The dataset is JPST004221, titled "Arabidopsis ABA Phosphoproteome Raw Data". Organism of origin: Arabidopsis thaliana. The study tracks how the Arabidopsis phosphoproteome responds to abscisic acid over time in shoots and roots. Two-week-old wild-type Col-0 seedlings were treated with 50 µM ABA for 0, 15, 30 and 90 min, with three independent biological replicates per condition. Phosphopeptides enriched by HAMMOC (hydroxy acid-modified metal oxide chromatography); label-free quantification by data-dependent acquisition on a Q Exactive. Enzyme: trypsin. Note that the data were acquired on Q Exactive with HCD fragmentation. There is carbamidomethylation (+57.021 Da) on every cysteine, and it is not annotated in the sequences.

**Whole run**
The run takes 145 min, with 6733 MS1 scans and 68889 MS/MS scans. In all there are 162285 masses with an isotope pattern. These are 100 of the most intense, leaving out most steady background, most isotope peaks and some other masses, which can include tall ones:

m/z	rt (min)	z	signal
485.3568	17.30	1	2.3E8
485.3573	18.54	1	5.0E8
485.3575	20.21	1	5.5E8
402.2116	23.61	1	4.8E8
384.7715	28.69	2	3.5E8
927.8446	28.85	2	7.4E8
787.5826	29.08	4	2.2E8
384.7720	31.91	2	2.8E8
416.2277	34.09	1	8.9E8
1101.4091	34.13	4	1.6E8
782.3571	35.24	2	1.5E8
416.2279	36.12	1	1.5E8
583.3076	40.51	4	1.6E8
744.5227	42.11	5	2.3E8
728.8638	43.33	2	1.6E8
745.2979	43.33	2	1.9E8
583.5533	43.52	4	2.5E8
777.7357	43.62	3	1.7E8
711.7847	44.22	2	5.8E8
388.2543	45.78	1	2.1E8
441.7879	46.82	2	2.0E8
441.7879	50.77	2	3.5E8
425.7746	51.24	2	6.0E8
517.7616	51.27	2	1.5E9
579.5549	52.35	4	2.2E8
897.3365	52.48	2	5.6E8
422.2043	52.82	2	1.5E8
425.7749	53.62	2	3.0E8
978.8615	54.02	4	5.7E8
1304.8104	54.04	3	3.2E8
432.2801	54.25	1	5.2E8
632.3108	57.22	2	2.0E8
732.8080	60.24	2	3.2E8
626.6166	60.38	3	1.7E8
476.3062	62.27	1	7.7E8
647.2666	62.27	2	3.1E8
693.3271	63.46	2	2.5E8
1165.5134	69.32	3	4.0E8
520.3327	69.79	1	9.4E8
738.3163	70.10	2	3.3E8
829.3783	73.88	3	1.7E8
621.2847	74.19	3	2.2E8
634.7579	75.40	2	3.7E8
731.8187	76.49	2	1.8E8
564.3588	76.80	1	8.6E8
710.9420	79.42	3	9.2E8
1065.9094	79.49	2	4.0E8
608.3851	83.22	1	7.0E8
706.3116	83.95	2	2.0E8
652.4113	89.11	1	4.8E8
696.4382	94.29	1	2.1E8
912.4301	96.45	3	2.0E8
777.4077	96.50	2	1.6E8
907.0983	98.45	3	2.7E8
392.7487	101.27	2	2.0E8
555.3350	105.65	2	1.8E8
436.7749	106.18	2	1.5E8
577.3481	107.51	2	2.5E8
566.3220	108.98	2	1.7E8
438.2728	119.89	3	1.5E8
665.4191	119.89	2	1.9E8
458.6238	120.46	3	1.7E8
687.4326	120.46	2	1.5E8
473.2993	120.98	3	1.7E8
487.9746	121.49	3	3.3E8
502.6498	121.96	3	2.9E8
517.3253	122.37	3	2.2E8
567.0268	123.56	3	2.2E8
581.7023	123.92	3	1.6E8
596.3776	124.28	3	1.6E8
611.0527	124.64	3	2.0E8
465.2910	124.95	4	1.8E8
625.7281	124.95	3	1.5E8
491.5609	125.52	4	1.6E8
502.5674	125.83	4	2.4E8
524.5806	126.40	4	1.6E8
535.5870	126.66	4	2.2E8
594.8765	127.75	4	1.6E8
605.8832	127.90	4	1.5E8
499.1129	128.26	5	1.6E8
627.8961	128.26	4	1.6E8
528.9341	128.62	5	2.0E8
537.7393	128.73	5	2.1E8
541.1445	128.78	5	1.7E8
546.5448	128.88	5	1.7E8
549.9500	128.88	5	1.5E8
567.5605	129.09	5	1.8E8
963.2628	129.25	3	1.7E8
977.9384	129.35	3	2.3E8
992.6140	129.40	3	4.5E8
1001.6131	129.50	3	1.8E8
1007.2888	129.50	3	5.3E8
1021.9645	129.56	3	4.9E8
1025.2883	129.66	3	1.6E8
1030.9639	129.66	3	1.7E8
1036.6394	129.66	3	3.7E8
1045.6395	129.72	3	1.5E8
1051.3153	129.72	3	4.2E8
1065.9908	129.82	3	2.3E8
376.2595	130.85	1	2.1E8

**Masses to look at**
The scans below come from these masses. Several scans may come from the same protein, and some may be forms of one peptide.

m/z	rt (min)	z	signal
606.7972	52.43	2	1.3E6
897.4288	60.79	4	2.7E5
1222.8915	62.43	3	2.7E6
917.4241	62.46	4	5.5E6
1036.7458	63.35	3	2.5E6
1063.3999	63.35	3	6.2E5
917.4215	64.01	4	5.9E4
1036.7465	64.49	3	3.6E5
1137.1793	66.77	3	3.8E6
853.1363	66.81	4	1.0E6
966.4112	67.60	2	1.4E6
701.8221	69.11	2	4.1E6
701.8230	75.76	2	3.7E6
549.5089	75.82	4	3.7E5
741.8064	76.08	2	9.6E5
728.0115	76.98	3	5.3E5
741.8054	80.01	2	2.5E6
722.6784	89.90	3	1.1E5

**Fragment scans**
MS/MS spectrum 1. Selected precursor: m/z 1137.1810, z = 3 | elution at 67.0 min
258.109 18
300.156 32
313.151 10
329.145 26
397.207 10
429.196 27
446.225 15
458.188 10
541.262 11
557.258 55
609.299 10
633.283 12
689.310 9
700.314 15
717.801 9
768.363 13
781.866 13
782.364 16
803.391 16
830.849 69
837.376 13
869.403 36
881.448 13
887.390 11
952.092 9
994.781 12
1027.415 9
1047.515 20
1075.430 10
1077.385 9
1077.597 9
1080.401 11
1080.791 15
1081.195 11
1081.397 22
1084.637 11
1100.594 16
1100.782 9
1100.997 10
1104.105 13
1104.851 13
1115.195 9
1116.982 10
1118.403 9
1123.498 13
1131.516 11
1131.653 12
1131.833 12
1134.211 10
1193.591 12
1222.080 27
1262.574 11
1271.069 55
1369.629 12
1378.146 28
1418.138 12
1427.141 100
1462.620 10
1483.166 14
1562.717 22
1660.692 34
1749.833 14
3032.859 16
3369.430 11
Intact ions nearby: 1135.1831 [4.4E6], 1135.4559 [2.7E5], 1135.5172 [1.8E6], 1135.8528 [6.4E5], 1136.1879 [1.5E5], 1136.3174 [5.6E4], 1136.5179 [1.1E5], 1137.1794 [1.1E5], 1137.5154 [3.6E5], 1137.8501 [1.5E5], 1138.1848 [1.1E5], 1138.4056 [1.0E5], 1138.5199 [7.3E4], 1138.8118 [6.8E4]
Peak labels:
258.11  int EQ
300.16  b3
313.15  int QPS
329.15  int AEQ
397.21  y3
429.20  b4
458.19  int EAEQ
557.26  b5
609.30  int PSQPAQ
700.31  y6
717.80  y12^2
781.87  y14-H3PO4^2
782.36  y14-H3PO4^2 M+1
830.85  y14^2
837.38  y7
869.40  b8
887.39  y15^2
1047.52  y9
1222.08  y22-H3PO4^2
1271.07  y22^2
1378.15  y25-H3PO4^2
1418.14  y25-H2O^2
1427.14  y25^2
1562.72  y14-H3PO4
1660.69  y14
1749.83  b16
Best candidate: VEAEQPSQPAQSQQQLPEGYS[Phospho]PIHSSEYSK
Probability correct: 90%

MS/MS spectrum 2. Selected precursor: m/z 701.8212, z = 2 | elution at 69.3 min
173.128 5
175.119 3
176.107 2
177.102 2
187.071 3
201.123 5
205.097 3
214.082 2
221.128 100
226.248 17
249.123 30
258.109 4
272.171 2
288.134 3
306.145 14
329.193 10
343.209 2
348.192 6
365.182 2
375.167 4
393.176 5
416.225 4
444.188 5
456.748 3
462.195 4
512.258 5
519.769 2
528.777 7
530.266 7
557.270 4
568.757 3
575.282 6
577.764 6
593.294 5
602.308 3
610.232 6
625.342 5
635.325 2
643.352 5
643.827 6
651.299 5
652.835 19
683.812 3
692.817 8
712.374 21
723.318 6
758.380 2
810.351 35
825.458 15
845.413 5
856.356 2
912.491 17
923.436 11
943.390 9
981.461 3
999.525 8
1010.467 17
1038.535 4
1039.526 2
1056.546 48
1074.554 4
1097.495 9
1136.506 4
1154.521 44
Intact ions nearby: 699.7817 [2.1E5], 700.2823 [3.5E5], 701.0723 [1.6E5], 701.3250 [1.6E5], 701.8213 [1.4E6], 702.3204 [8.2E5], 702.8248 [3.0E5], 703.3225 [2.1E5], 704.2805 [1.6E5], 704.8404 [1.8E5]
Peak labels:
173.13  int SL-CO
175.12  y1
177.10  int FG-CO
201.12  int SL
205.10  int FG
221.13  a2
249.12  b2
272.17  y2
288.13  b3-H2O
306.15  b3
329.19  y3
365.18  a4
375.17  b4-H2O
393.18  b4
456.75  y9-H3PO4^2
462.20  b5-H2O
512.26  y5-H3PO4
528.78  y11-H3PO4^2
568.76  y11-H2O^2
575.28  b6-H2O
577.76  y11^2
593.29  b6
602.31  y12-H3PO4^2
610.23  y5
625.34  y6-H3PO4
651.30  y12^2
652.84  prec-H3PO4^2
692.82  prec-H2O^2
712.37  y7-H3PO4
723.32  y6
810.35  y7
825.46  y8-H3PO4
912.49  y9-H3PO4
923.44  y8
999.53  y10-H3PO4
1010.47  y9
1056.55  y11-H3PO4
1097.50  y10
1136.51  y11-H2O
1154.52  y11
Best candidate: TFGSSLSLNS[Phospho]GPR
Probability correct: 70%
Other candidates: TFGSSLS[Phospho]LNSGPR (prob. 30%)

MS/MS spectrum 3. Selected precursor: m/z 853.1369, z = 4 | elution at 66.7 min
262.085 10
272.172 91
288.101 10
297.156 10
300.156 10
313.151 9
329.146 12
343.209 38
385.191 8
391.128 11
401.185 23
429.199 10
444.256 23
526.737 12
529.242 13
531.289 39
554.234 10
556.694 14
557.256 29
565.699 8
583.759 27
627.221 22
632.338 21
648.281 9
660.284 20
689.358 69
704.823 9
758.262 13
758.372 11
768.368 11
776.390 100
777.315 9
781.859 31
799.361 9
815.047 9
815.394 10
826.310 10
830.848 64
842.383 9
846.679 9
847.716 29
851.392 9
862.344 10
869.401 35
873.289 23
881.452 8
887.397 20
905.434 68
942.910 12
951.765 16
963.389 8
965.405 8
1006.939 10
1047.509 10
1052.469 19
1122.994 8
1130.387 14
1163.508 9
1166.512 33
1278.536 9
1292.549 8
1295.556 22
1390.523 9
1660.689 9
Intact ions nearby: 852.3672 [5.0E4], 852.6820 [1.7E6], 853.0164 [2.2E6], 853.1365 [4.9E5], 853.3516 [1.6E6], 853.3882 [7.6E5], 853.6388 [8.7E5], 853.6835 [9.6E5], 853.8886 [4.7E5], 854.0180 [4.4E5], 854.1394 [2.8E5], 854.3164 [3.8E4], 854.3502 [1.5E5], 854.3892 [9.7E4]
The same neutral mass as scan 1, at another charge and at about the same time. Recurring here: that scan's b3, b4, b5, b8, y9, y14, y14^2 and y15^2.
Peak labels:
297.16  int QPA
300.16  b3
313.15  int QPS
329.15  int AEQ
429.20  b4
554.23  y14^3
557.26  b5
781.86  y14-H3PO4^2
830.85  y14^2
847.72  y22^3
851.39  b8-H2O
869.40  b8
887.40  y15^2
942.91  y16-NH3^2
951.77  y25^3
1006.94  y17-NH3^2
1047.51  y9
1122.99  y19^2
1660.69  y14
Best candidate: VEAEQPSQPAQSQQQLPEGYS[Phospho]PIHSSEYSK
Probability correct: 65%
Other candidates: VEAEQPSQPAQSQQQLPEGY[Phospho]SPIHSSEYSK (prob. 20%)

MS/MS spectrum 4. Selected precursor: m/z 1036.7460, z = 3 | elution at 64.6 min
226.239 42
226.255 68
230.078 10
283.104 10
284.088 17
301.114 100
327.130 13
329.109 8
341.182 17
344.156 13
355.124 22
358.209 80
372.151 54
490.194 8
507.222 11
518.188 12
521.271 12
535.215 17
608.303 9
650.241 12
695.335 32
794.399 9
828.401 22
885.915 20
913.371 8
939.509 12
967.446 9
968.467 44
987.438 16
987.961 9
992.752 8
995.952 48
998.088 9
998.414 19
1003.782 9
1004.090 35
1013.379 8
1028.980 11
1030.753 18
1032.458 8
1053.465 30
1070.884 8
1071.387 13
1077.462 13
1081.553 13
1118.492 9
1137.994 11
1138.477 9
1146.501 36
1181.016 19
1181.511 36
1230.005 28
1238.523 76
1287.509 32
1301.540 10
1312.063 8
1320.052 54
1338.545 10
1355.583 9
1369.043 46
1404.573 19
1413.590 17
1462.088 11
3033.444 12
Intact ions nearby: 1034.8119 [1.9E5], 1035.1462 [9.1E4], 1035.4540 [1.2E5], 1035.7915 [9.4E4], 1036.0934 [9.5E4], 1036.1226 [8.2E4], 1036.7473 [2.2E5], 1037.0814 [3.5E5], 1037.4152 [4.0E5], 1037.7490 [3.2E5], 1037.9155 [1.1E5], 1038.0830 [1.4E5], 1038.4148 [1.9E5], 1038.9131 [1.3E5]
Peak labels:
230.08  int ND
283.10  b3-H2O
284.09  b3-NH3
301.11  b3
341.18  y3-NH3
344.16  a4
355.12  b4-NH3
358.21  y3
372.15  b4
507.22  a5
518.19  b5-NH3
521.27  y4
535.22  b5
608.30  y5
650.24  b6
695.34  y6
794.40  y7
828.40  y15^2
885.92  y16^2
967.45  y17^2
968.47  y9
987.44  y18-NH3^2
995.95  y18^2
1004.09  prec-H3PO4^3
1030.75  prec-H2O^3
1053.47  y19^2
1070.88  b19^2
1071.39  b19^2 M+1
1081.55  y10
1137.99  y21-NH3^2
1146.50  y21^2
1181.02  y22-H3PO4^2
1181.51  y22-H3PO4^2 M+1
1230.01  y22^2
1238.52  y23-H3PO4^2
1287.51  y23^2
1320.05  y24-H3PO4^2
1355.58  y25-H3PO4^2
1369.04  y24^2
1404.57  y25^2
1462.09  y26^2
Best candidate: ANDAYDS[Phospho]GEDGYDSSRDEISSVSSYPNK
Probability correct: 99%

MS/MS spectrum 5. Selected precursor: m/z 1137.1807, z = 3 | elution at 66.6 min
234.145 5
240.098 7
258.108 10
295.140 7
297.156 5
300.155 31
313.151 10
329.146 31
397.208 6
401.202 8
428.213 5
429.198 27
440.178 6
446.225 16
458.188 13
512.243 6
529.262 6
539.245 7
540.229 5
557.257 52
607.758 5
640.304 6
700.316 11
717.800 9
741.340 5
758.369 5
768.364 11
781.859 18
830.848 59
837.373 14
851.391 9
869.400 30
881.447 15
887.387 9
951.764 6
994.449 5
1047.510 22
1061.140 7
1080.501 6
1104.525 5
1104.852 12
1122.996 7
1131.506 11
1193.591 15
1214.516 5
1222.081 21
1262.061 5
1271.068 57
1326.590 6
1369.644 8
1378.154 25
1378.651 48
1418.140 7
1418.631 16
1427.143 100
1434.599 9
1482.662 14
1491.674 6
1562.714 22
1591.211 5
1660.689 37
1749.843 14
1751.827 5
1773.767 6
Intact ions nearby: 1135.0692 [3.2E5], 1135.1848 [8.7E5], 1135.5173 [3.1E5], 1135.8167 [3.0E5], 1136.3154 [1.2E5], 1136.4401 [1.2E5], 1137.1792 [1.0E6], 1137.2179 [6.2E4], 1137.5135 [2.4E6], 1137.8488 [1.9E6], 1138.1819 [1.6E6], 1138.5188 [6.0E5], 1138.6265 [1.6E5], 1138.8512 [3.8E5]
The same precursor as scan 1 and at about the same time. The peaks in common include that scan's y7, y9, y12^2, y14, y14^2, y15^2, y22^2 and y25^2.
Peak labels:
234.15  y2
240.10  int EQ-H2O
258.11  int EQ
295.14  int QPS-H2O
297.16  int QPA
300.16  b3
313.15  int QPS
329.15  int AEQ
397.21  y3
401.20  a4
429.20  b4
458.19  int EAEQ
512.24  int PAQSQ
529.26  a5
539.25  b5-H2O
540.23  b5-NH3
557.26  b5
607.76  y10^2
640.30  y11-H3PO4^2
700.32  y6
717.80  y12^2
741.34  b7
781.86  y14-H3PO4^2
830.85  y14^2
837.37  y7
851.39  b8-H2O
869.40  b8
887.39  y15^2
1047.51  y9
1061.14  y28^3
1104.53  prec-H3PO4^3
1104.85  prec-H3PO4^3 M+1
1123.00  y19^2
1131.51  prec-NH3^3
1214.52  y10
1222.08  y22-H3PO4^2
1262.06  y22-H2O^2
1271.07  y22^2
1326.59  y23-NH3^2
1378.15  y25-H3PO4^2
1378.65  y25-H3PO4^2 M+1
1418.14  y25-H2O^2
1418.63  y25-NH3^2
1427.14  y25^2
1434.60  y12
1482.66  y26-NH3^2
1491.67  b14-NH3
1562.71  y14-H3PO4
1591.21  y28^2
1660.69  y14
1749.84  b16
1773.77  y15
Best candidate: VEAEQPSQPAQSQQQLPEGYS[Phospho]PIHSSEYSK
Probability correct: 99%

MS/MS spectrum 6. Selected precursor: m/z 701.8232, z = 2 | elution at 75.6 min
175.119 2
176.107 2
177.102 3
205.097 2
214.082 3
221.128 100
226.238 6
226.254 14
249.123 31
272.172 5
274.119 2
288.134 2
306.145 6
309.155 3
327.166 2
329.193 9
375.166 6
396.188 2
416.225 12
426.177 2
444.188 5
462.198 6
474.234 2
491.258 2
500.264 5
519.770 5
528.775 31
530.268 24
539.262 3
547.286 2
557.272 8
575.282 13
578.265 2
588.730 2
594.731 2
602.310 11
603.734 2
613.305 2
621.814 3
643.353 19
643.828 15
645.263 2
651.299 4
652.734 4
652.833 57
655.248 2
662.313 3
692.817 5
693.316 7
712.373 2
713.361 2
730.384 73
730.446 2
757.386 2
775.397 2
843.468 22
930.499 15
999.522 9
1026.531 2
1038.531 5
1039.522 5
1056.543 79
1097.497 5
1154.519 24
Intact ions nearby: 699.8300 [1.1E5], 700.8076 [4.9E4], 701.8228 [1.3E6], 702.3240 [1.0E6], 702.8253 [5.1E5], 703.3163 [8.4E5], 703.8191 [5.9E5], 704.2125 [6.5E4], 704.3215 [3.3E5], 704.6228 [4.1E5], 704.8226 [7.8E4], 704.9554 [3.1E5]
Peak labels:
175.12  y1
177.10  int FG-CO
205.10  int FG
221.13  a2
249.12  b2
272.17  y2
288.13  b3-H2O
306.15  b3
329.19  y3
375.17  b4-H3PO4
416.23  y4
462.20  b5-H3PO4
500.26  y10-H3PO4^2
528.78  y11-H3PO4^2
530.27  y5
575.28  b6-H3PO4
602.31  y12-H3PO4^2
643.35  y6
651.30  y12^2
652.83  prec-H3PO4^2
655.25  b6-H2O
662.31  b7-H3PO4
692.82  prec-H2O^2
693.32  prec-H2O^2 M+1
712.37  y7-H2O
713.36  y7-NH3
730.38  y7
775.40  b8-H3PO4
843.47  y8
930.50  y9
999.52  y10-H3PO4
1056.54  y11-H3PO4
1097.50  y10
1154.52  y11
Best candidate: TFGS[Phospho]SLSLNSGPR
Probability correct: 99%

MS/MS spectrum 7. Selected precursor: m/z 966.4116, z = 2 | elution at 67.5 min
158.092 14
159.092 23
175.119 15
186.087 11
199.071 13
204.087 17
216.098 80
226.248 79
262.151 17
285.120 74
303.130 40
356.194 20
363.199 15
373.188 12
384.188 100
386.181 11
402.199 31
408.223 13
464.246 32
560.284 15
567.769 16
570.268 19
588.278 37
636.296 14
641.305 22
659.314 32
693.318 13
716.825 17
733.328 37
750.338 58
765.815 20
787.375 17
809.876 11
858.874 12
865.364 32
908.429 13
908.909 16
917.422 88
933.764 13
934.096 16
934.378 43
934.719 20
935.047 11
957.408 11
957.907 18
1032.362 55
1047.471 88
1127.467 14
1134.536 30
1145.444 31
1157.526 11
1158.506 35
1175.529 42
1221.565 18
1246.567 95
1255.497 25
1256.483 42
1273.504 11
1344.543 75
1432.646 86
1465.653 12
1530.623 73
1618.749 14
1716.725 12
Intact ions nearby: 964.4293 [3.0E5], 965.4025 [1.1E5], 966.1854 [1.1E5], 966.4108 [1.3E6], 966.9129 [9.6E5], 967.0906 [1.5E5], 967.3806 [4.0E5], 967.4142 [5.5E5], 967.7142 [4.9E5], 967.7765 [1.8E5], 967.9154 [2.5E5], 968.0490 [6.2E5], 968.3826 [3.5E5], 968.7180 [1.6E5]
Peak labels:
158.09  y1-NH3
159.09  immonium W
175.12  y1
199.07  b2-NH3
216.10  b2
262.15  y2
285.12  b3-H2O
303.13  b3
363.20  y3
373.19  int SVW
384.19  b4-H2O
386.18  int WAQ
402.20  b4
464.25  y4
560.28  a5
570.27  b5-H2O
588.28  b5
636.30  y6
641.31  b6-H2O
659.31  b6
693.32  y7
716.83  y14-H3PO4^2
750.34  y8
765.82  y14^2
787.38  b7
809.88  y16-H3PO4^2
865.36  y9
917.42  prec-H3PO4^2
934.38  y10-H3PO4
957.41  prec-H2O^2
957.91  prec-H2O^2 M+1
1032.36  y10
1047.47  y11-H3PO4
1145.44  y11
1175.53  y12-H3PO4
1246.57  y13-H3PO4
1255.50  y12-H2O
1256.48  y12-NH3
1273.50  y12
1344.54  y13
1432.65  y14-H3PO4
1530.62  y14
1618.75  y16-H3PO4
1716.73  y16
Best candidate: SQSVWAQLS[Phospho]DGGGDTTSR
Probability correct: 99%

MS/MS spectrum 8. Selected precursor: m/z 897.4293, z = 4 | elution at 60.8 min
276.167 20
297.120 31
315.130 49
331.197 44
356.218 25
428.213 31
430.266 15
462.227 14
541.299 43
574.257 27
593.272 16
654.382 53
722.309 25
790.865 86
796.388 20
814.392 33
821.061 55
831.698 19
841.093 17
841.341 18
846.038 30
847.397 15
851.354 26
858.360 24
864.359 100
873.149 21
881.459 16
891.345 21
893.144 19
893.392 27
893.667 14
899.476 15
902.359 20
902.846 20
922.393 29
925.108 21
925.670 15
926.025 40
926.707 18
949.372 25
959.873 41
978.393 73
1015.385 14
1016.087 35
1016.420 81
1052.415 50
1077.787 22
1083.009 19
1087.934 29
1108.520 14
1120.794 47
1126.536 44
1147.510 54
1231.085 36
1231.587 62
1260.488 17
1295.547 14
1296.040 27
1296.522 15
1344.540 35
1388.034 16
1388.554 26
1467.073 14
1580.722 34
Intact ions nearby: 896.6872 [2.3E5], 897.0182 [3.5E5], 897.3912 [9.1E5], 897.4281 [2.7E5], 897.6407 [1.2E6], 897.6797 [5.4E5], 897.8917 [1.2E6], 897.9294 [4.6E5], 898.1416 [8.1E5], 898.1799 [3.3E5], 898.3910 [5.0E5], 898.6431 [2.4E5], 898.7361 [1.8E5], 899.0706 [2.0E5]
Peak labels:
790.87  y14^2
796.39  b7-H2O
814.39  b7
821.06  y22^3
925.11  y25^3
1083.01  y19^2
1108.52  b10-H2O
1126.54  b10
1231.09  y22^2
1231.59  y22^2 M+1
1580.72  y14
Best candidate: EKVEAEQPSQPAQSQQQLPEGYSPIHSSEYSK
Probability correct: 60%

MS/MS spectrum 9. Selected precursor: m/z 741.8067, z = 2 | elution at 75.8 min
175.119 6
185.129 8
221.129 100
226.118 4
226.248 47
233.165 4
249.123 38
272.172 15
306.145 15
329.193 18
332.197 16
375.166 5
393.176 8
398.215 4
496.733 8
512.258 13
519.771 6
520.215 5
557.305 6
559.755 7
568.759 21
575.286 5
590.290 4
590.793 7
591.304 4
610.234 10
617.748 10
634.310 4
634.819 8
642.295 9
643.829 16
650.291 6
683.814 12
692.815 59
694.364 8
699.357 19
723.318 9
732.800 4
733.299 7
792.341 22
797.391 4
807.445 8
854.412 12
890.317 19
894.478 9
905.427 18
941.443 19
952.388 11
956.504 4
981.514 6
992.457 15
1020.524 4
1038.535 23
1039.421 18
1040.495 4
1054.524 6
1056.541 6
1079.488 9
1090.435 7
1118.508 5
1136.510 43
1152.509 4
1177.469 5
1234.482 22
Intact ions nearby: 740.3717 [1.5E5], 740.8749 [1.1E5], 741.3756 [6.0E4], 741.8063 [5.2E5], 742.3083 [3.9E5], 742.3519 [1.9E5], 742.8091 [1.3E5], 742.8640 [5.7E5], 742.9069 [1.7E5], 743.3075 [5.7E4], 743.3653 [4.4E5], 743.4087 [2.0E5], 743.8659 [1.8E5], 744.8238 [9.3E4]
Compared with scan 6, the neutral mass is about 79.97 Da heavier. Recurring here: that scan's b2, b3, y1, y2 and y3. Moved by the same mass: scan 6's y5 to 610.23, y6 to 723.32, y10 to 1177.47, y11 to 1234.48.
Peak labels:
175.12  y1
221.13  a2
249.12  b2
272.17  y2
306.15  b3
329.19  y3
375.17  b4-H2O
393.18  b4
398.22  y4-H3PO4
496.73  y9-H3PO4^2
512.26  y5-H3PO4
568.76  y11-H3PO4^2
575.29  b6-H2O
610.23  y5
617.75  y11^2
642.30  y12-H3PO4^2
692.82  prec-H3PO4^2
723.32  y6
732.80  prec-H2O^2
733.30  prec-NH3^2
792.34  y7-H3PO4
890.32  y7
905.43  y8-H3PO4
992.46  y9-H3PO4
1079.49  y10-H3PO4
1090.44  y9
1136.51  y11-H3PO4
1177.47  y10
1234.48  y11
Best candidate: TFGSSLS[Phospho]LNS[Phospho]GPR
Probability correct: 99%

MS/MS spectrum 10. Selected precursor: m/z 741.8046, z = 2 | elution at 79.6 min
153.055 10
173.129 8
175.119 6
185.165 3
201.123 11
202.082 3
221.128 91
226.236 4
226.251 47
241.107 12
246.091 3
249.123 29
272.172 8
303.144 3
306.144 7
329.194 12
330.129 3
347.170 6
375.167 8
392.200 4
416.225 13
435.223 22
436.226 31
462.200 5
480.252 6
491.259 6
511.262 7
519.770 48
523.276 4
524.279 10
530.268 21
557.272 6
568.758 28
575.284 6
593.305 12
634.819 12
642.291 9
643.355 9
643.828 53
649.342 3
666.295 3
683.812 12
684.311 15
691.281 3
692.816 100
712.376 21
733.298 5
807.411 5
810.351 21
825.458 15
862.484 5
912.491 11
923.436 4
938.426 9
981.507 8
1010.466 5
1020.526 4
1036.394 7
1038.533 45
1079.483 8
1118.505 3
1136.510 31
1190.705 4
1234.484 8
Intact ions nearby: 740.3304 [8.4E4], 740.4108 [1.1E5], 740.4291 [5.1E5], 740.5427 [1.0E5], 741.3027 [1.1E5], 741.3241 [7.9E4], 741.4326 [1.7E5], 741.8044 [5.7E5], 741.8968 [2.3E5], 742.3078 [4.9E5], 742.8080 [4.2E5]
Same precursor as scan 9, but 4 min later. A modification may sit on another residue here, which would move the fragments between the two sites. Recurring here: that scan's b2, b3, y1, y2, y3 and y11.
Peak labels:
173.13  int SL-CO
175.12  y1
201.12  int SL
202.08  int NS
221.13  a2
249.12  b2
272.17  y2
306.14  b3
329.19  y3
375.17  b4-H3PO4
416.23  y4
462.20  b5-H3PO4
530.27  y5
568.76  y11-H3PO4^2
575.28  b6-H3PO4
642.29  y12-H3PO4^2
643.36  y6
691.28  y12^2
692.82  prec-H3PO4^2
712.38  y7-H3PO4
733.30  prec-NH3^2
810.35  y7
825.46  y8-H3PO4
912.49  y9-H3PO4
923.44  y8
1010.47  y9
1079.48  y10-H3PO4
1136.51  y11-H3PO4
1234.48  y11
Best candidate: TFGS[Phospho]SLS[Phospho]LNSGPR
Probability correct: 99%

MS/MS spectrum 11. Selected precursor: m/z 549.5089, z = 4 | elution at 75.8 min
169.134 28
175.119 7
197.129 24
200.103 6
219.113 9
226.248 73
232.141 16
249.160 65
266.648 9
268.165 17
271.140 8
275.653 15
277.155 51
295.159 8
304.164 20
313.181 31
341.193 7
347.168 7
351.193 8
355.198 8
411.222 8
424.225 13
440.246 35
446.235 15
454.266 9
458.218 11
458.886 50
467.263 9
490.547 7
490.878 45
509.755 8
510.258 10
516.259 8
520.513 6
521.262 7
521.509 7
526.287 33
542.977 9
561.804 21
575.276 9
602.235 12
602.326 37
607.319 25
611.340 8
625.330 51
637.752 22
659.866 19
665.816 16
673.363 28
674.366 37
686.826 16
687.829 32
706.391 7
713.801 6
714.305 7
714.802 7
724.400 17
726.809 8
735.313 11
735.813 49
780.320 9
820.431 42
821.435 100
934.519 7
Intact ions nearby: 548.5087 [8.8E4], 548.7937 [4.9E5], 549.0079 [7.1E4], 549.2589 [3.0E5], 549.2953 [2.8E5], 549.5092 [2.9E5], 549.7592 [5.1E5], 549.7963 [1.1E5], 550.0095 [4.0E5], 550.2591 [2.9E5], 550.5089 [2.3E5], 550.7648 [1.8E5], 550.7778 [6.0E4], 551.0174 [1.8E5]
Peak labels: -
Best candidate: not identified
Seems to contain ions of: YLFAGVVDGR, 2+, precursor 548.79. Ions: y1 175.12, y2 232.14, b2 277.16, y3 347.17, b3 424.23, y4 446.24, y6 602.33, y7 673.36, y8 820.43

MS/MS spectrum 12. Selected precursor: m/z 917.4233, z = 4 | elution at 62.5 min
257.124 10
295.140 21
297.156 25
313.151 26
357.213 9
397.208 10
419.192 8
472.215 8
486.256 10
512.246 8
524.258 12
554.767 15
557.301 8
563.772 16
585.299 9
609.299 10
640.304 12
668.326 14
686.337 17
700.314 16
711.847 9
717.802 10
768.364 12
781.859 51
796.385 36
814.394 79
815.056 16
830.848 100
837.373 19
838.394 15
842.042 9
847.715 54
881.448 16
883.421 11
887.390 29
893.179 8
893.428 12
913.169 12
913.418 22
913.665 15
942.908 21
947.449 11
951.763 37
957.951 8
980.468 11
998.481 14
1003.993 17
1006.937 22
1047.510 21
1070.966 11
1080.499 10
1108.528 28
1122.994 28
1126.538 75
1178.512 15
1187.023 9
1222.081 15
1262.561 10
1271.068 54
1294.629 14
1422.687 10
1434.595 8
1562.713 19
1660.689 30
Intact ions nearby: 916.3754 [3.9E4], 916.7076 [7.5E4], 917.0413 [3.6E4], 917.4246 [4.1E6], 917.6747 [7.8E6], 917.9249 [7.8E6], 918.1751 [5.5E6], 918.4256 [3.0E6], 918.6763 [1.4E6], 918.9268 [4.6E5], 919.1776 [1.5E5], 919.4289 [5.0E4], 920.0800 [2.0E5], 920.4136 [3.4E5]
Compared with scan 1, this peptide measures about 257.14 Da heavier. Shared peaks include scan 1's y6, y7, y9, y12^2, y14, y14^2, y15^2 and y22^2. Moved by the same mass: scan 1's b4 to 686.34 (b6 here), b5 to 814.39 (b7 here), b8 to 1126.54 (b10 here).
Peak labels:
257.12  int QQ
295.14  int QPS-H2O
297.16  int QPA
313.15  int QPS
357.21  b3
397.21  y3
419.19  y7^2
472.22  int QSQQ
486.26  b4
512.25  int PAQSQ
524.26  y9^2
554.77  b10-H2O^2
563.77  b10^2
609.30  int PSQPAQ
640.30  y11-H3PO4^2
668.33  b6-H2O
686.34  b6
700.31  y6
711.85  b13^2
717.80  y12^2
781.86  y14-H3PO4^2
796.39  b7-H2O
814.39  b7
830.85  y14^2
837.37  y7
838.39  y15-H3PO4^2
847.72  y22^3
883.42  b16^2
887.39  y15^2
893.43  b8-H2O
913.17  prec-NH3^4
913.42  prec-NH3^4 M+1
913.67  prec-NH3^4 M+2
942.91  y16-NH3^2
947.45  b17^2
951.76  y25^3
980.47  b9-H2O
998.48  b9
1003.99  b18^2
1006.94  y17-NH3^2
1047.51  y9
1070.97  y18-NH3^2
1108.53  b10-H2O
1122.99  y19^2
1126.54  b10
1178.51  y20-NH3^2
1187.02  y20^2
1222.08  y22-H3PO4^2
1262.56  y22-NH3^2
1271.07  y22^2
1294.63  b12
1422.69  b13
1434.60  y12
1562.71  y14-H3PO4
1660.69  y14
Best candidate: EKVEAEQPSQPAQSQQQLPEGYS[Phospho]PIHSSEYSK
Probability correct: 99%

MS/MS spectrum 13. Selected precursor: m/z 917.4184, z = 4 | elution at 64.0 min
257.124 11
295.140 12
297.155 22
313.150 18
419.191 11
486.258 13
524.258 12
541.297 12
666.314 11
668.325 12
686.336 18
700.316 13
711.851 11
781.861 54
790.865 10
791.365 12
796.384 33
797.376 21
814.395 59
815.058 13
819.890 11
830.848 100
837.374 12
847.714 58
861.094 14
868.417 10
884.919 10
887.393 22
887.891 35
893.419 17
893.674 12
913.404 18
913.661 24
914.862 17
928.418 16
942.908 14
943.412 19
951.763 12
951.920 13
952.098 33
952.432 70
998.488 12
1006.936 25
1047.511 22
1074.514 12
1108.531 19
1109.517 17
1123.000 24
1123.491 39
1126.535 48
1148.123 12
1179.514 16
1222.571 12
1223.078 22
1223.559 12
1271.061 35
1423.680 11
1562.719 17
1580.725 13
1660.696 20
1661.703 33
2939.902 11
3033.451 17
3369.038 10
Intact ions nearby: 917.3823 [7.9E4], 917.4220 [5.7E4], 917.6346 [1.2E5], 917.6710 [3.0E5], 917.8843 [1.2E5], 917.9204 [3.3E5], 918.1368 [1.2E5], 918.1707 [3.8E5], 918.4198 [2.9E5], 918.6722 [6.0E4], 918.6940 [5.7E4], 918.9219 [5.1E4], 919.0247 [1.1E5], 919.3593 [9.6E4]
Same precursor as scan 12, but 2 min later. Shared peaks include that scan's y9^2, y14, y14^2, y15^2, y19^2, y22^2, y22^3 and y25^3.
Peak labels:
257.12  int QQ
295.14  int QPS-H2O
297.16  int QPA
313.15  int QPS
419.19  y7^2
486.26  b4
524.26  y9^2
668.33  b6-H2O
686.34  b6
700.32  y6
711.85  b13^2
781.86  y14-H3PO4^2
796.38  b7-H2O
797.38  b7-NH3
814.40  b7
830.85  y14^2
837.37  y7
847.71  y22^3
887.39  y15^2
887.89  y15^2 M+1
942.91  y16-NH3^2
943.41  y16-NH3^2 M+1
951.76  y25^3
952.10  y25^3 M+1
952.43  y25^3 M+2
998.49  b9
1006.94  y17-NH3^2
1047.51  y9
1108.53  b10-H2O
1109.52  b10-NH3
1123.00  y19^2
1126.54  b10
1271.06  y22^2
1562.72  y14-H3PO4
1660.70  y14
1661.70  y14 M+1
Best candidate: EKVEAEQPSQPAQSQQQLPEGYS[Phospho]PIHSSEYSK
Probability correct: 90%

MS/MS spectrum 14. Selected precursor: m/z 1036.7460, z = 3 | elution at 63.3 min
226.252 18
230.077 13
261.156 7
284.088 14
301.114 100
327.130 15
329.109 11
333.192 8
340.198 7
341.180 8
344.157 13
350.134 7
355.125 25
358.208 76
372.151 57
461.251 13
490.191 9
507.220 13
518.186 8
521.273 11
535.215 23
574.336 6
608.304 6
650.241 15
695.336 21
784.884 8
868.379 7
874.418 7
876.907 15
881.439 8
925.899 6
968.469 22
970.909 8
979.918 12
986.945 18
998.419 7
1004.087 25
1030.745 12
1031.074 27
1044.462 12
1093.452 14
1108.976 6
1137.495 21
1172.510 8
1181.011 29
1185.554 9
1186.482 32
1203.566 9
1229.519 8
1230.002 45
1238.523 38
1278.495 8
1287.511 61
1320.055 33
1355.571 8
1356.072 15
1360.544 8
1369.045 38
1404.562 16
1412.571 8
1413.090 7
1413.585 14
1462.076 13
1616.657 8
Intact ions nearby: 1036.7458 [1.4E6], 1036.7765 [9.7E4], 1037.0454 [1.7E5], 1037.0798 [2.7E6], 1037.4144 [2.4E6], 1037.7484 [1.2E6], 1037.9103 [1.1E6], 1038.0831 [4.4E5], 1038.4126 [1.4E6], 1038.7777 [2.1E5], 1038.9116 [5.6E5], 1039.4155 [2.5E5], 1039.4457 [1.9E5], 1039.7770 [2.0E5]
Same precursor as scan 4. A modification may sit on another residue here, which would move the fragments between the two sites. The peaks in common include scan 4's y5, y6, y9, y22^2, y23^2, y24^2, y25^2 and y26^2.
Peak labels:
230.08  int ND
261.16  y2
284.09  b3-NH3
301.11  b3
340.20  y3-H2O
341.18  y3-NH3
344.16  a4
350.13  int DAY
355.13  b4-NH3
358.21  y3
372.15  b4
507.22  a5
518.19  b5-NH3
521.27  y4
535.22  b5
608.30  y5
650.24  b6
695.34  y6
784.88  y14^2
868.38  y15^2
876.91  y16-H3PO4^2
881.44  y8
925.90  y16^2
968.47  y9
986.95  y18-H3PO4^2
998.42  y17-H2O^2
1004.09  prec-H3PO4^3
1030.75  prec-H2O^3
1031.07  prec-NH3^3
1044.46  y19-H3PO4^2
1093.45  y19^2
1108.98  y20-H3PO4^2
1137.50  y21-H3PO4^2
1181.01  y22-H3PO4^2
1186.48  y21^2
1230.00  y22^2
1238.52  y23-H3PO4^2
1278.50  y23-H2O^2
1287.51  y23^2
1320.06  y24-H3PO4^2
1355.57  y25-H3PO4^2
1356.07  y25-H3PO4^2 M+1
1369.05  y24^2
1404.56  y25^2
1413.09  y26-H3PO4^2
1413.59  y26-H3PO4^2 M+1
1462.08  y26^2
Best candidate: ANDAYDSGEDGYDS[Phospho]SRDEISSVSSYPNK
Probability correct: 85%
Other candidates: ANDAYDSGEDGYDSS[Phospho]RDEISSVSSYPNK (prob. 10%)

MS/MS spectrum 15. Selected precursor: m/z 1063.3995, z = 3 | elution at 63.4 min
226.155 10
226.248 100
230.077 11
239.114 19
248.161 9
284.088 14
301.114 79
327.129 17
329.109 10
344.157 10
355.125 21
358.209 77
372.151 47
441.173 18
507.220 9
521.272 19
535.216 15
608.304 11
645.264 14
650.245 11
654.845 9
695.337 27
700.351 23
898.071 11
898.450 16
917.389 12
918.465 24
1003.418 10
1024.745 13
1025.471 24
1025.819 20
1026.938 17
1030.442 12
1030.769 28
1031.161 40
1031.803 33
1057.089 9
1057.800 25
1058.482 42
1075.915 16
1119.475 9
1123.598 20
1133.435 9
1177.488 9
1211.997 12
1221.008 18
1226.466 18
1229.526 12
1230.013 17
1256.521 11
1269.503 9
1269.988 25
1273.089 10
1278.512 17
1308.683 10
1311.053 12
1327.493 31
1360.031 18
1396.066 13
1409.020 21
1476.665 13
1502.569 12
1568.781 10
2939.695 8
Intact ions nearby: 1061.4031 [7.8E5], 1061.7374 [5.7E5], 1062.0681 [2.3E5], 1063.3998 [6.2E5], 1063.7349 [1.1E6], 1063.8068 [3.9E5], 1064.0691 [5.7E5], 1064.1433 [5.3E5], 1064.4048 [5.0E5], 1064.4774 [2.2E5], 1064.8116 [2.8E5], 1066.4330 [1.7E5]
Against scan 4, this peptide measures about 79.96 Da heavier. Shared peaks include scan 4's b3, b4, b5, b6, y3, y4, y5 and y6. Moved by the same mass, divided by the ion's charge: scan 4's y22^2 to 1269.99, y23^2 to 1327.49, y24^2 to 1409.02.
Peak labels:
230.08  int ND
284.09  b3-NH3
301.11  b3
344.16  a4
355.13  b4-NH3
358.21  y3
372.15  b4
507.22  a5
521.27  y4
535.22  b5
608.30  y5
650.25  b6
695.34  y6
1026.94  y18-H3PO4^2
1075.92  y18^2
1133.44  y19^2
1177.49  y21-H3PO4^2
1226.47  y21^2
1269.99  y22^2
1278.51  y23-H3PO4^2
1327.49  y23^2
1360.03  y24-H3PO4^2
1409.02  y24^2
Best candidate: ANDAYDSGEDGYDSSRDEIS[Phospho]S[Phospho]VSSYPNK
Probability correct: 65%
Other candidates: ANDAYDSGEDGYDS[Phospho]SRDEIS[Phospho]SVSSYPNK (prob. 5%); ANDAYDSGEDGYDSS[Phospho]RDEIS[Phospho]SVSSYPNK (prob. 5%)

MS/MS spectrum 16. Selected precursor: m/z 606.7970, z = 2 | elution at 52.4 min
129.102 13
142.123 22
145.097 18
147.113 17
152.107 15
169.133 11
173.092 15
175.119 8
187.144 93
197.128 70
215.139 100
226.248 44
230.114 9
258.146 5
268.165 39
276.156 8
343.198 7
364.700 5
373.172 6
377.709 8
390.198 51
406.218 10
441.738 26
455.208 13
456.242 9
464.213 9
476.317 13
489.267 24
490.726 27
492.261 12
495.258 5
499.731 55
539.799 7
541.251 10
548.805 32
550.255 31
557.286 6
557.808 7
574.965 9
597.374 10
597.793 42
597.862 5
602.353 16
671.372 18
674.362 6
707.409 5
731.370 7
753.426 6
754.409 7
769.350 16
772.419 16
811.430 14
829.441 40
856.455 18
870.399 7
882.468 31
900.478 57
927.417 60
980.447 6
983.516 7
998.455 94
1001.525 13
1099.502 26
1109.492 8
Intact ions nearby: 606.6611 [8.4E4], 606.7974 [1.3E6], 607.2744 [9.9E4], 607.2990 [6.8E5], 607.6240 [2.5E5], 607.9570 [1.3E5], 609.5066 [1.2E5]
Peak labels:
129.10  y1-H2O
145.10  int TA-CO
147.11  y1
173.09  int TA
187.14  a2
197.13  b2-H2O
215.14  b2
230.11  int TAG
258.15  y2-H2O
268.17  b3-H2O
276.16  y2
343.20  b4
373.17  y3-NH3
390.20  y3
455.21  y8-H2O^2
456.24  int LVNE
464.21  y8^2
489.27  y4
490.73  y9-H2O^2
499.73  y9^2
541.25  y10-H2O^2
550.26  y10^2
557.81  prec-H3PO4^2
597.79  prec-H2O^2
602.35  y5
671.37  y6-H3PO4
769.35  y6
772.42  y7-H3PO4
829.44  y8-H3PO4
870.40  y7
900.48  y9-H3PO4
927.42  y8
980.45  y9-H2O
998.46  y9
1001.53  y10-H3PO4
1099.50  y10
Best candidate: LTAGTS[Phospho]LVNEK
Probability correct: 98%

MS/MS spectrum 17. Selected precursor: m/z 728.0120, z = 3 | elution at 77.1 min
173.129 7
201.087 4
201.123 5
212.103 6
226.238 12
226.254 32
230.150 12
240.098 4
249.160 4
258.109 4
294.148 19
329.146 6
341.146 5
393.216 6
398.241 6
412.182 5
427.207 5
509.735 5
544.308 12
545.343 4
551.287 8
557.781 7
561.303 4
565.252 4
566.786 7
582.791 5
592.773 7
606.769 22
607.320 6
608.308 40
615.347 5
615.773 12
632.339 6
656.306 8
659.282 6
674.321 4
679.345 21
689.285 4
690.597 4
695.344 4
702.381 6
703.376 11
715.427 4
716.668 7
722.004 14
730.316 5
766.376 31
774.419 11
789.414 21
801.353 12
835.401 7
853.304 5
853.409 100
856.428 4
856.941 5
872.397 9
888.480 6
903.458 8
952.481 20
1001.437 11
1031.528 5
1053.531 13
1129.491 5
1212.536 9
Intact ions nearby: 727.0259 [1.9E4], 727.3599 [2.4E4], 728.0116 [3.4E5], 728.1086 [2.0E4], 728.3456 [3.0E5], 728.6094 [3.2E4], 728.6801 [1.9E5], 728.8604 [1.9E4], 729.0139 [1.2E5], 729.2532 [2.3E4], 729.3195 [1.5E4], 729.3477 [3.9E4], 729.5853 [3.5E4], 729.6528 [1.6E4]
Peak labels:
173.13  int TV-CO
201.09  int AE
201.12  int TV
230.15  b2
240.10  b4-NH3^2
258.11  int EQ
294.15  y2
329.15  int AEQ
393.22  y3
398.24  b4-H3PO4
427.21  y9^2
544.31  y6-CH4SO
551.29  y5
561.30  b5-H3PO4
565.25  b10^2
566.79  b11-H3PO4^2
606.77  b11-H2O^2
608.31  y6
615.35  y7-CH4SO
615.77  b11^2
632.34  b6-H3PO4
656.31  b12-H2O^2
659.28  b5
679.35  y7
695.34  prec-H3PO4^3
702.38  y8-CH4SO
703.38  b7-H3PO4
722.00  prec-H2O^3
730.32  b6
766.38  y8
774.42  b8-H3PO4
789.41  y9-CH4SO
801.35  b7
835.40  y9-H2O
853.41  y9
872.40  b8
888.48  y10-CH4SO
903.46  b9-H3PO4
952.48  y10
1001.44  b9
1031.53  b10-H3PO4
1053.53  y11
1129.49  b10
1212.54  b11-H2O
Best candidate: TKS[Phospho]VYAAAEQTVSSAGSAVM[Oxidation]K
Probability correct: 98%

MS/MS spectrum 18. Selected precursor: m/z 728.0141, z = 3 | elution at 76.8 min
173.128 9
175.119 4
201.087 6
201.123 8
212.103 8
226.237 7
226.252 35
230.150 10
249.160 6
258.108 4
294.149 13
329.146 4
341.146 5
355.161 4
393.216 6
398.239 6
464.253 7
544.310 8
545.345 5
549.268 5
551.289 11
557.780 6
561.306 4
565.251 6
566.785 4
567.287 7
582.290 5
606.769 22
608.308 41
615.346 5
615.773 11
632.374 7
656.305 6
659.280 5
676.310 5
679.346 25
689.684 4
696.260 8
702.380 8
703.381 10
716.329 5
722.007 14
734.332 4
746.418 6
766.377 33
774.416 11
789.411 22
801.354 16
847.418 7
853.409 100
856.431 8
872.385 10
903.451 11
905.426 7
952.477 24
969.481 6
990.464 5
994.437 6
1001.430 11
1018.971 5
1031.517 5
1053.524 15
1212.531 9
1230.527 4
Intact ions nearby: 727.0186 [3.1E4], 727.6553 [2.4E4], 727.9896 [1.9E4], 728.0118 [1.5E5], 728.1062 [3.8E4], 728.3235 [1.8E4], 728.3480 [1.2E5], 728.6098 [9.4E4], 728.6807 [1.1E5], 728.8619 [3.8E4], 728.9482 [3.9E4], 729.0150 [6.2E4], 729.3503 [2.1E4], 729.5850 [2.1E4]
Same precursor as scan 17 and at about the same time. Recurring here: scan 17's y3, y5, y6, y7, y8, y9, y10 and y11.
Peak labels:
173.13  int TV-CO
201.09  int AE
201.12  int TV
230.15  b2
258.11  int EQ
294.15  y2
329.15  int AEQ
393.22  y3
398.24  b4-H3PO4
464.25  y4
544.31  y6-CH4SO
551.29  y5
561.31  b5-H3PO4
565.25  b10^2
566.79  b11-H3PO4^2
582.29  y12-H2O^2
606.77  b11-H2O^2
608.31  y6
615.35  y7-CH4SO
615.77  b11^2
656.31  b12-H2O^2
659.28  b5
679.35  y7
702.38  y8-CH4SO
703.38  b7-H3PO4
722.01  prec-H2O^3
766.38  y8
774.42  b8-H3PO4
789.41  y9-CH4SO
801.35  b7
853.41  y9
872.39  b8
903.45  b9-H3PO4
952.48  y10
1001.43  b9
1031.52  b10-H3PO4
1053.52  y11
1212.53  b11-H2O
Best candidate: TKS[Phospho]VYAAAEQTVSSAGSAVM[Oxidation]K
Probability correct: 85%

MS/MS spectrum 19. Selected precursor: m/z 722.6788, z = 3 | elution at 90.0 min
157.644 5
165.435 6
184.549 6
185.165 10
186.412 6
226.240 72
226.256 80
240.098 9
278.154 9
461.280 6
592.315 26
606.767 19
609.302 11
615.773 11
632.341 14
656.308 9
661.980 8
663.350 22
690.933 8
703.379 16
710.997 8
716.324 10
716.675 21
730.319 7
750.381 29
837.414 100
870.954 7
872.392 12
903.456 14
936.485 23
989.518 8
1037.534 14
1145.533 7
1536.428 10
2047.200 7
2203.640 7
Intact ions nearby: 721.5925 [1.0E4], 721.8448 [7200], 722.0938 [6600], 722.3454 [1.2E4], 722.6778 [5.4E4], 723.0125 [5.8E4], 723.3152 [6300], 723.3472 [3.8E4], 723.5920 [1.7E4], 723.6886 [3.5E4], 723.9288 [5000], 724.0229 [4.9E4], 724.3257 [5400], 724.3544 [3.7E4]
Against scan 17, the neutral mass is about 16.00 Da lighter. The peaks in common include scan 17's b6, b8 and b11^2. Shifted by that mass: scan 17's y2 to 278.15, y6 to 592.32, y7 to 663.35, y8 to 750.38, y9 to 837.41.
Peak labels:
240.10  b4-NH3^2
278.15  y2
592.32  y6
606.77  b11-H2O^2
615.77  b11^2
632.34  b6-H3PO4
656.31  b12-H2O^2
663.35  y7
703.38  b7-H3PO4
716.68  prec-H2O^3
730.32  b6
750.38  y8
837.41  y9
872.39  b8
903.46  b9-H3PO4
936.49  y10
1037.53  y11
Best candidate: TKS[Phospho]VYAAAEQTVSSAGSAVMK
Probability correct: 70%
Other candidates: T[Phospho]KSVYAAAEQTVSSAGSAVMK (prob. 30%)

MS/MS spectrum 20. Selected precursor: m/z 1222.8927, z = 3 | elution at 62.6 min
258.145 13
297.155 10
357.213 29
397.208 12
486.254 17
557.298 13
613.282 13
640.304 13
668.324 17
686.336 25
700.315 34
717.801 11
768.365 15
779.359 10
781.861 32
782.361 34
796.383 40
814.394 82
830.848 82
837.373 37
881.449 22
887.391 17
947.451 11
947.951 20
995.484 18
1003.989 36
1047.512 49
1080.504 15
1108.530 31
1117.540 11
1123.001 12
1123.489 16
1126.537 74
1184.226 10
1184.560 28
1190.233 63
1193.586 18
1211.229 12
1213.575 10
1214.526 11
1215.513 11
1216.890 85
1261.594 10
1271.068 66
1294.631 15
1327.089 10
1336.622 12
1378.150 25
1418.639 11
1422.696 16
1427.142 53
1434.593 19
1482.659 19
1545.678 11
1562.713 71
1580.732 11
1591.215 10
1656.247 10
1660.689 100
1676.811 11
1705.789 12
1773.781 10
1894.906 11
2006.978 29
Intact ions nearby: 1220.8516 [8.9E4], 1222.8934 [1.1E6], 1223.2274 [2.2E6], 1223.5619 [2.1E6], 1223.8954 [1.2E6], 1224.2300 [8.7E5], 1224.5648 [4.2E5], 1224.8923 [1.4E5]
Same neutral mass as scan 12, at another charge and at about the same time. Recurring here: scan 12's y9, y12, y12^2, y14, y14^2, y15^2, y19^2 and y22^2.
Peak labels:
258.15  b2
297.16  int QPA
357.21  b3
397.21  y3
486.25  b4
557.30  b5
613.28  y5
640.30  y11-H3PO4^2
668.32  b6-H2O
686.34  b6
700.32  y6
717.80  y12^2
781.86  y14-H3PO4^2
782.36  y14-H3PO4^2 M+1
796.38  b7-H2O
814.39  b7
830.85  y14^2
837.37  y7
887.39  y15^2
947.45  b17^2
947.95  b17^2 M+1
995.48  b18-NH3^2
1003.99  b18^2
1047.51  y9
1108.53  b10-H2O
1123.00  y19^2
1126.54  b10
1190.23  prec-H3PO4^3
1216.89  prec-H2O^3
1261.59  b23-H3PO4^2
1271.07  y22^2
1294.63  b12
1336.62  y12-H3PO4
1378.15  y25-H3PO4^2
1418.64  y25-NH3^2
1422.70  b13
1427.14  y25^2
1434.59  y12
1482.66  y26-NH3^2
1562.71  y14-H3PO4
1591.22  y28^2
1660.69  y14
1773.78  y15
2006.98  b18
Best candidate: EKVEAEQPSQPAQSQQQLPEGYS[Phospho]PIHSSEYSK
Probability correct: 99%

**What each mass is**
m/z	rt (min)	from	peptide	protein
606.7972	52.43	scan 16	LTAGTS[Phospho]LVNEK	BPA1
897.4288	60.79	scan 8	EKVEAEQPSQPAQSQQQLPEGYSPIHSSEYSK (uncertain)	BPA1, if the peptide is right
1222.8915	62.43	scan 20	EKVEAEQPSQPAQSQQQLPEGYS[Phospho]PIHSSEYSK	BPA1
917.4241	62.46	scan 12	EKVEAEQPSQPAQSQQQLPEGYS[Phospho]PIHSSEYSK	BPA1
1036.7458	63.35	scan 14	ANDAYDSGEDGYDS[Phospho]SRDEISSVSSYPNK (site uncertain)	leucine--tRNA ligase (A0A7G2E046)
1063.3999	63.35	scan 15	ANDAYDSGEDGYDSSRDEIS[Phospho]S[Phospho]VSSYPNK (uncertain)	leucine--tRNA ligase (A0A7G2E046), if the peptide is right
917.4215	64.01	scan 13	EKVEAEQPSQPAQSQQQLPEGYS[Phospho]PIHSSEYSK	BPA1
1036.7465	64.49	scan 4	ANDAYDS[Phospho]GEDGYDSSRDEISSVSSYPNK	leucine--tRNA ligase (A0A7G2E046)
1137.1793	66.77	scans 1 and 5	VEAEQPSQPAQSQQQLPEGYS[Phospho]PIHSSEYSK	BPA1
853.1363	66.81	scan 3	VEAEQPSQPAQSQQQLPEGYS[Phospho]PIHSSEYSK (site uncertain)	BPA1
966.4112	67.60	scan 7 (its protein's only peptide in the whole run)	SQSVWAQLS[Phospho]DGGGDTTSR	BPM5 (rests on one peptide)
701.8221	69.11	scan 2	TFGSSLSLNS[Phospho]GPR (site uncertain)	leucine--tRNA ligase (A0A7G2E046)
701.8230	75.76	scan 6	TFGS[Phospho]SLSLNSGPR	leucine--tRNA ligase (A0A7G2E046)
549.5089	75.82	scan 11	unassigned	-
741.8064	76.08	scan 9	TFGSSLS[Phospho]LNS[Phospho]GPR	leucine--tRNA ligase (A0A7G2E046)
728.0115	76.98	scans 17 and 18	TKS[Phospho]VYAAAEQTVSSAGSAVM[Oxidation]K	BPA1
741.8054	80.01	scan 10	TFGS[Phospho]SLS[Phospho]LNSGPR	leucine--tRNA ligase (A0A7G2E046)
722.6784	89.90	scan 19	TKS[Phospho]VYAAAEQTVSSAGSAVMK (site uncertain)	BPA1

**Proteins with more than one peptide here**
- Scans 1, 3, 5, 12, 13, 16, 17, 18, 19 and 20: 4 peptides of Binding partner of ACD11 1 (BPA1, Q9LFD5). These scans cover residues 152-162, 176-196 and 227-258 of its 259 residues. Scan 8 may belong here too.
- Scans 2, 4, 6, 9, 10 and 14: 2 peptides of leucine--tRNA ligase (AT9943_LOCUS3502, A0A7G2E046). These scans cover residues 228-255 and 261-273 of its 1360 residues. Scan 15 may belong here too.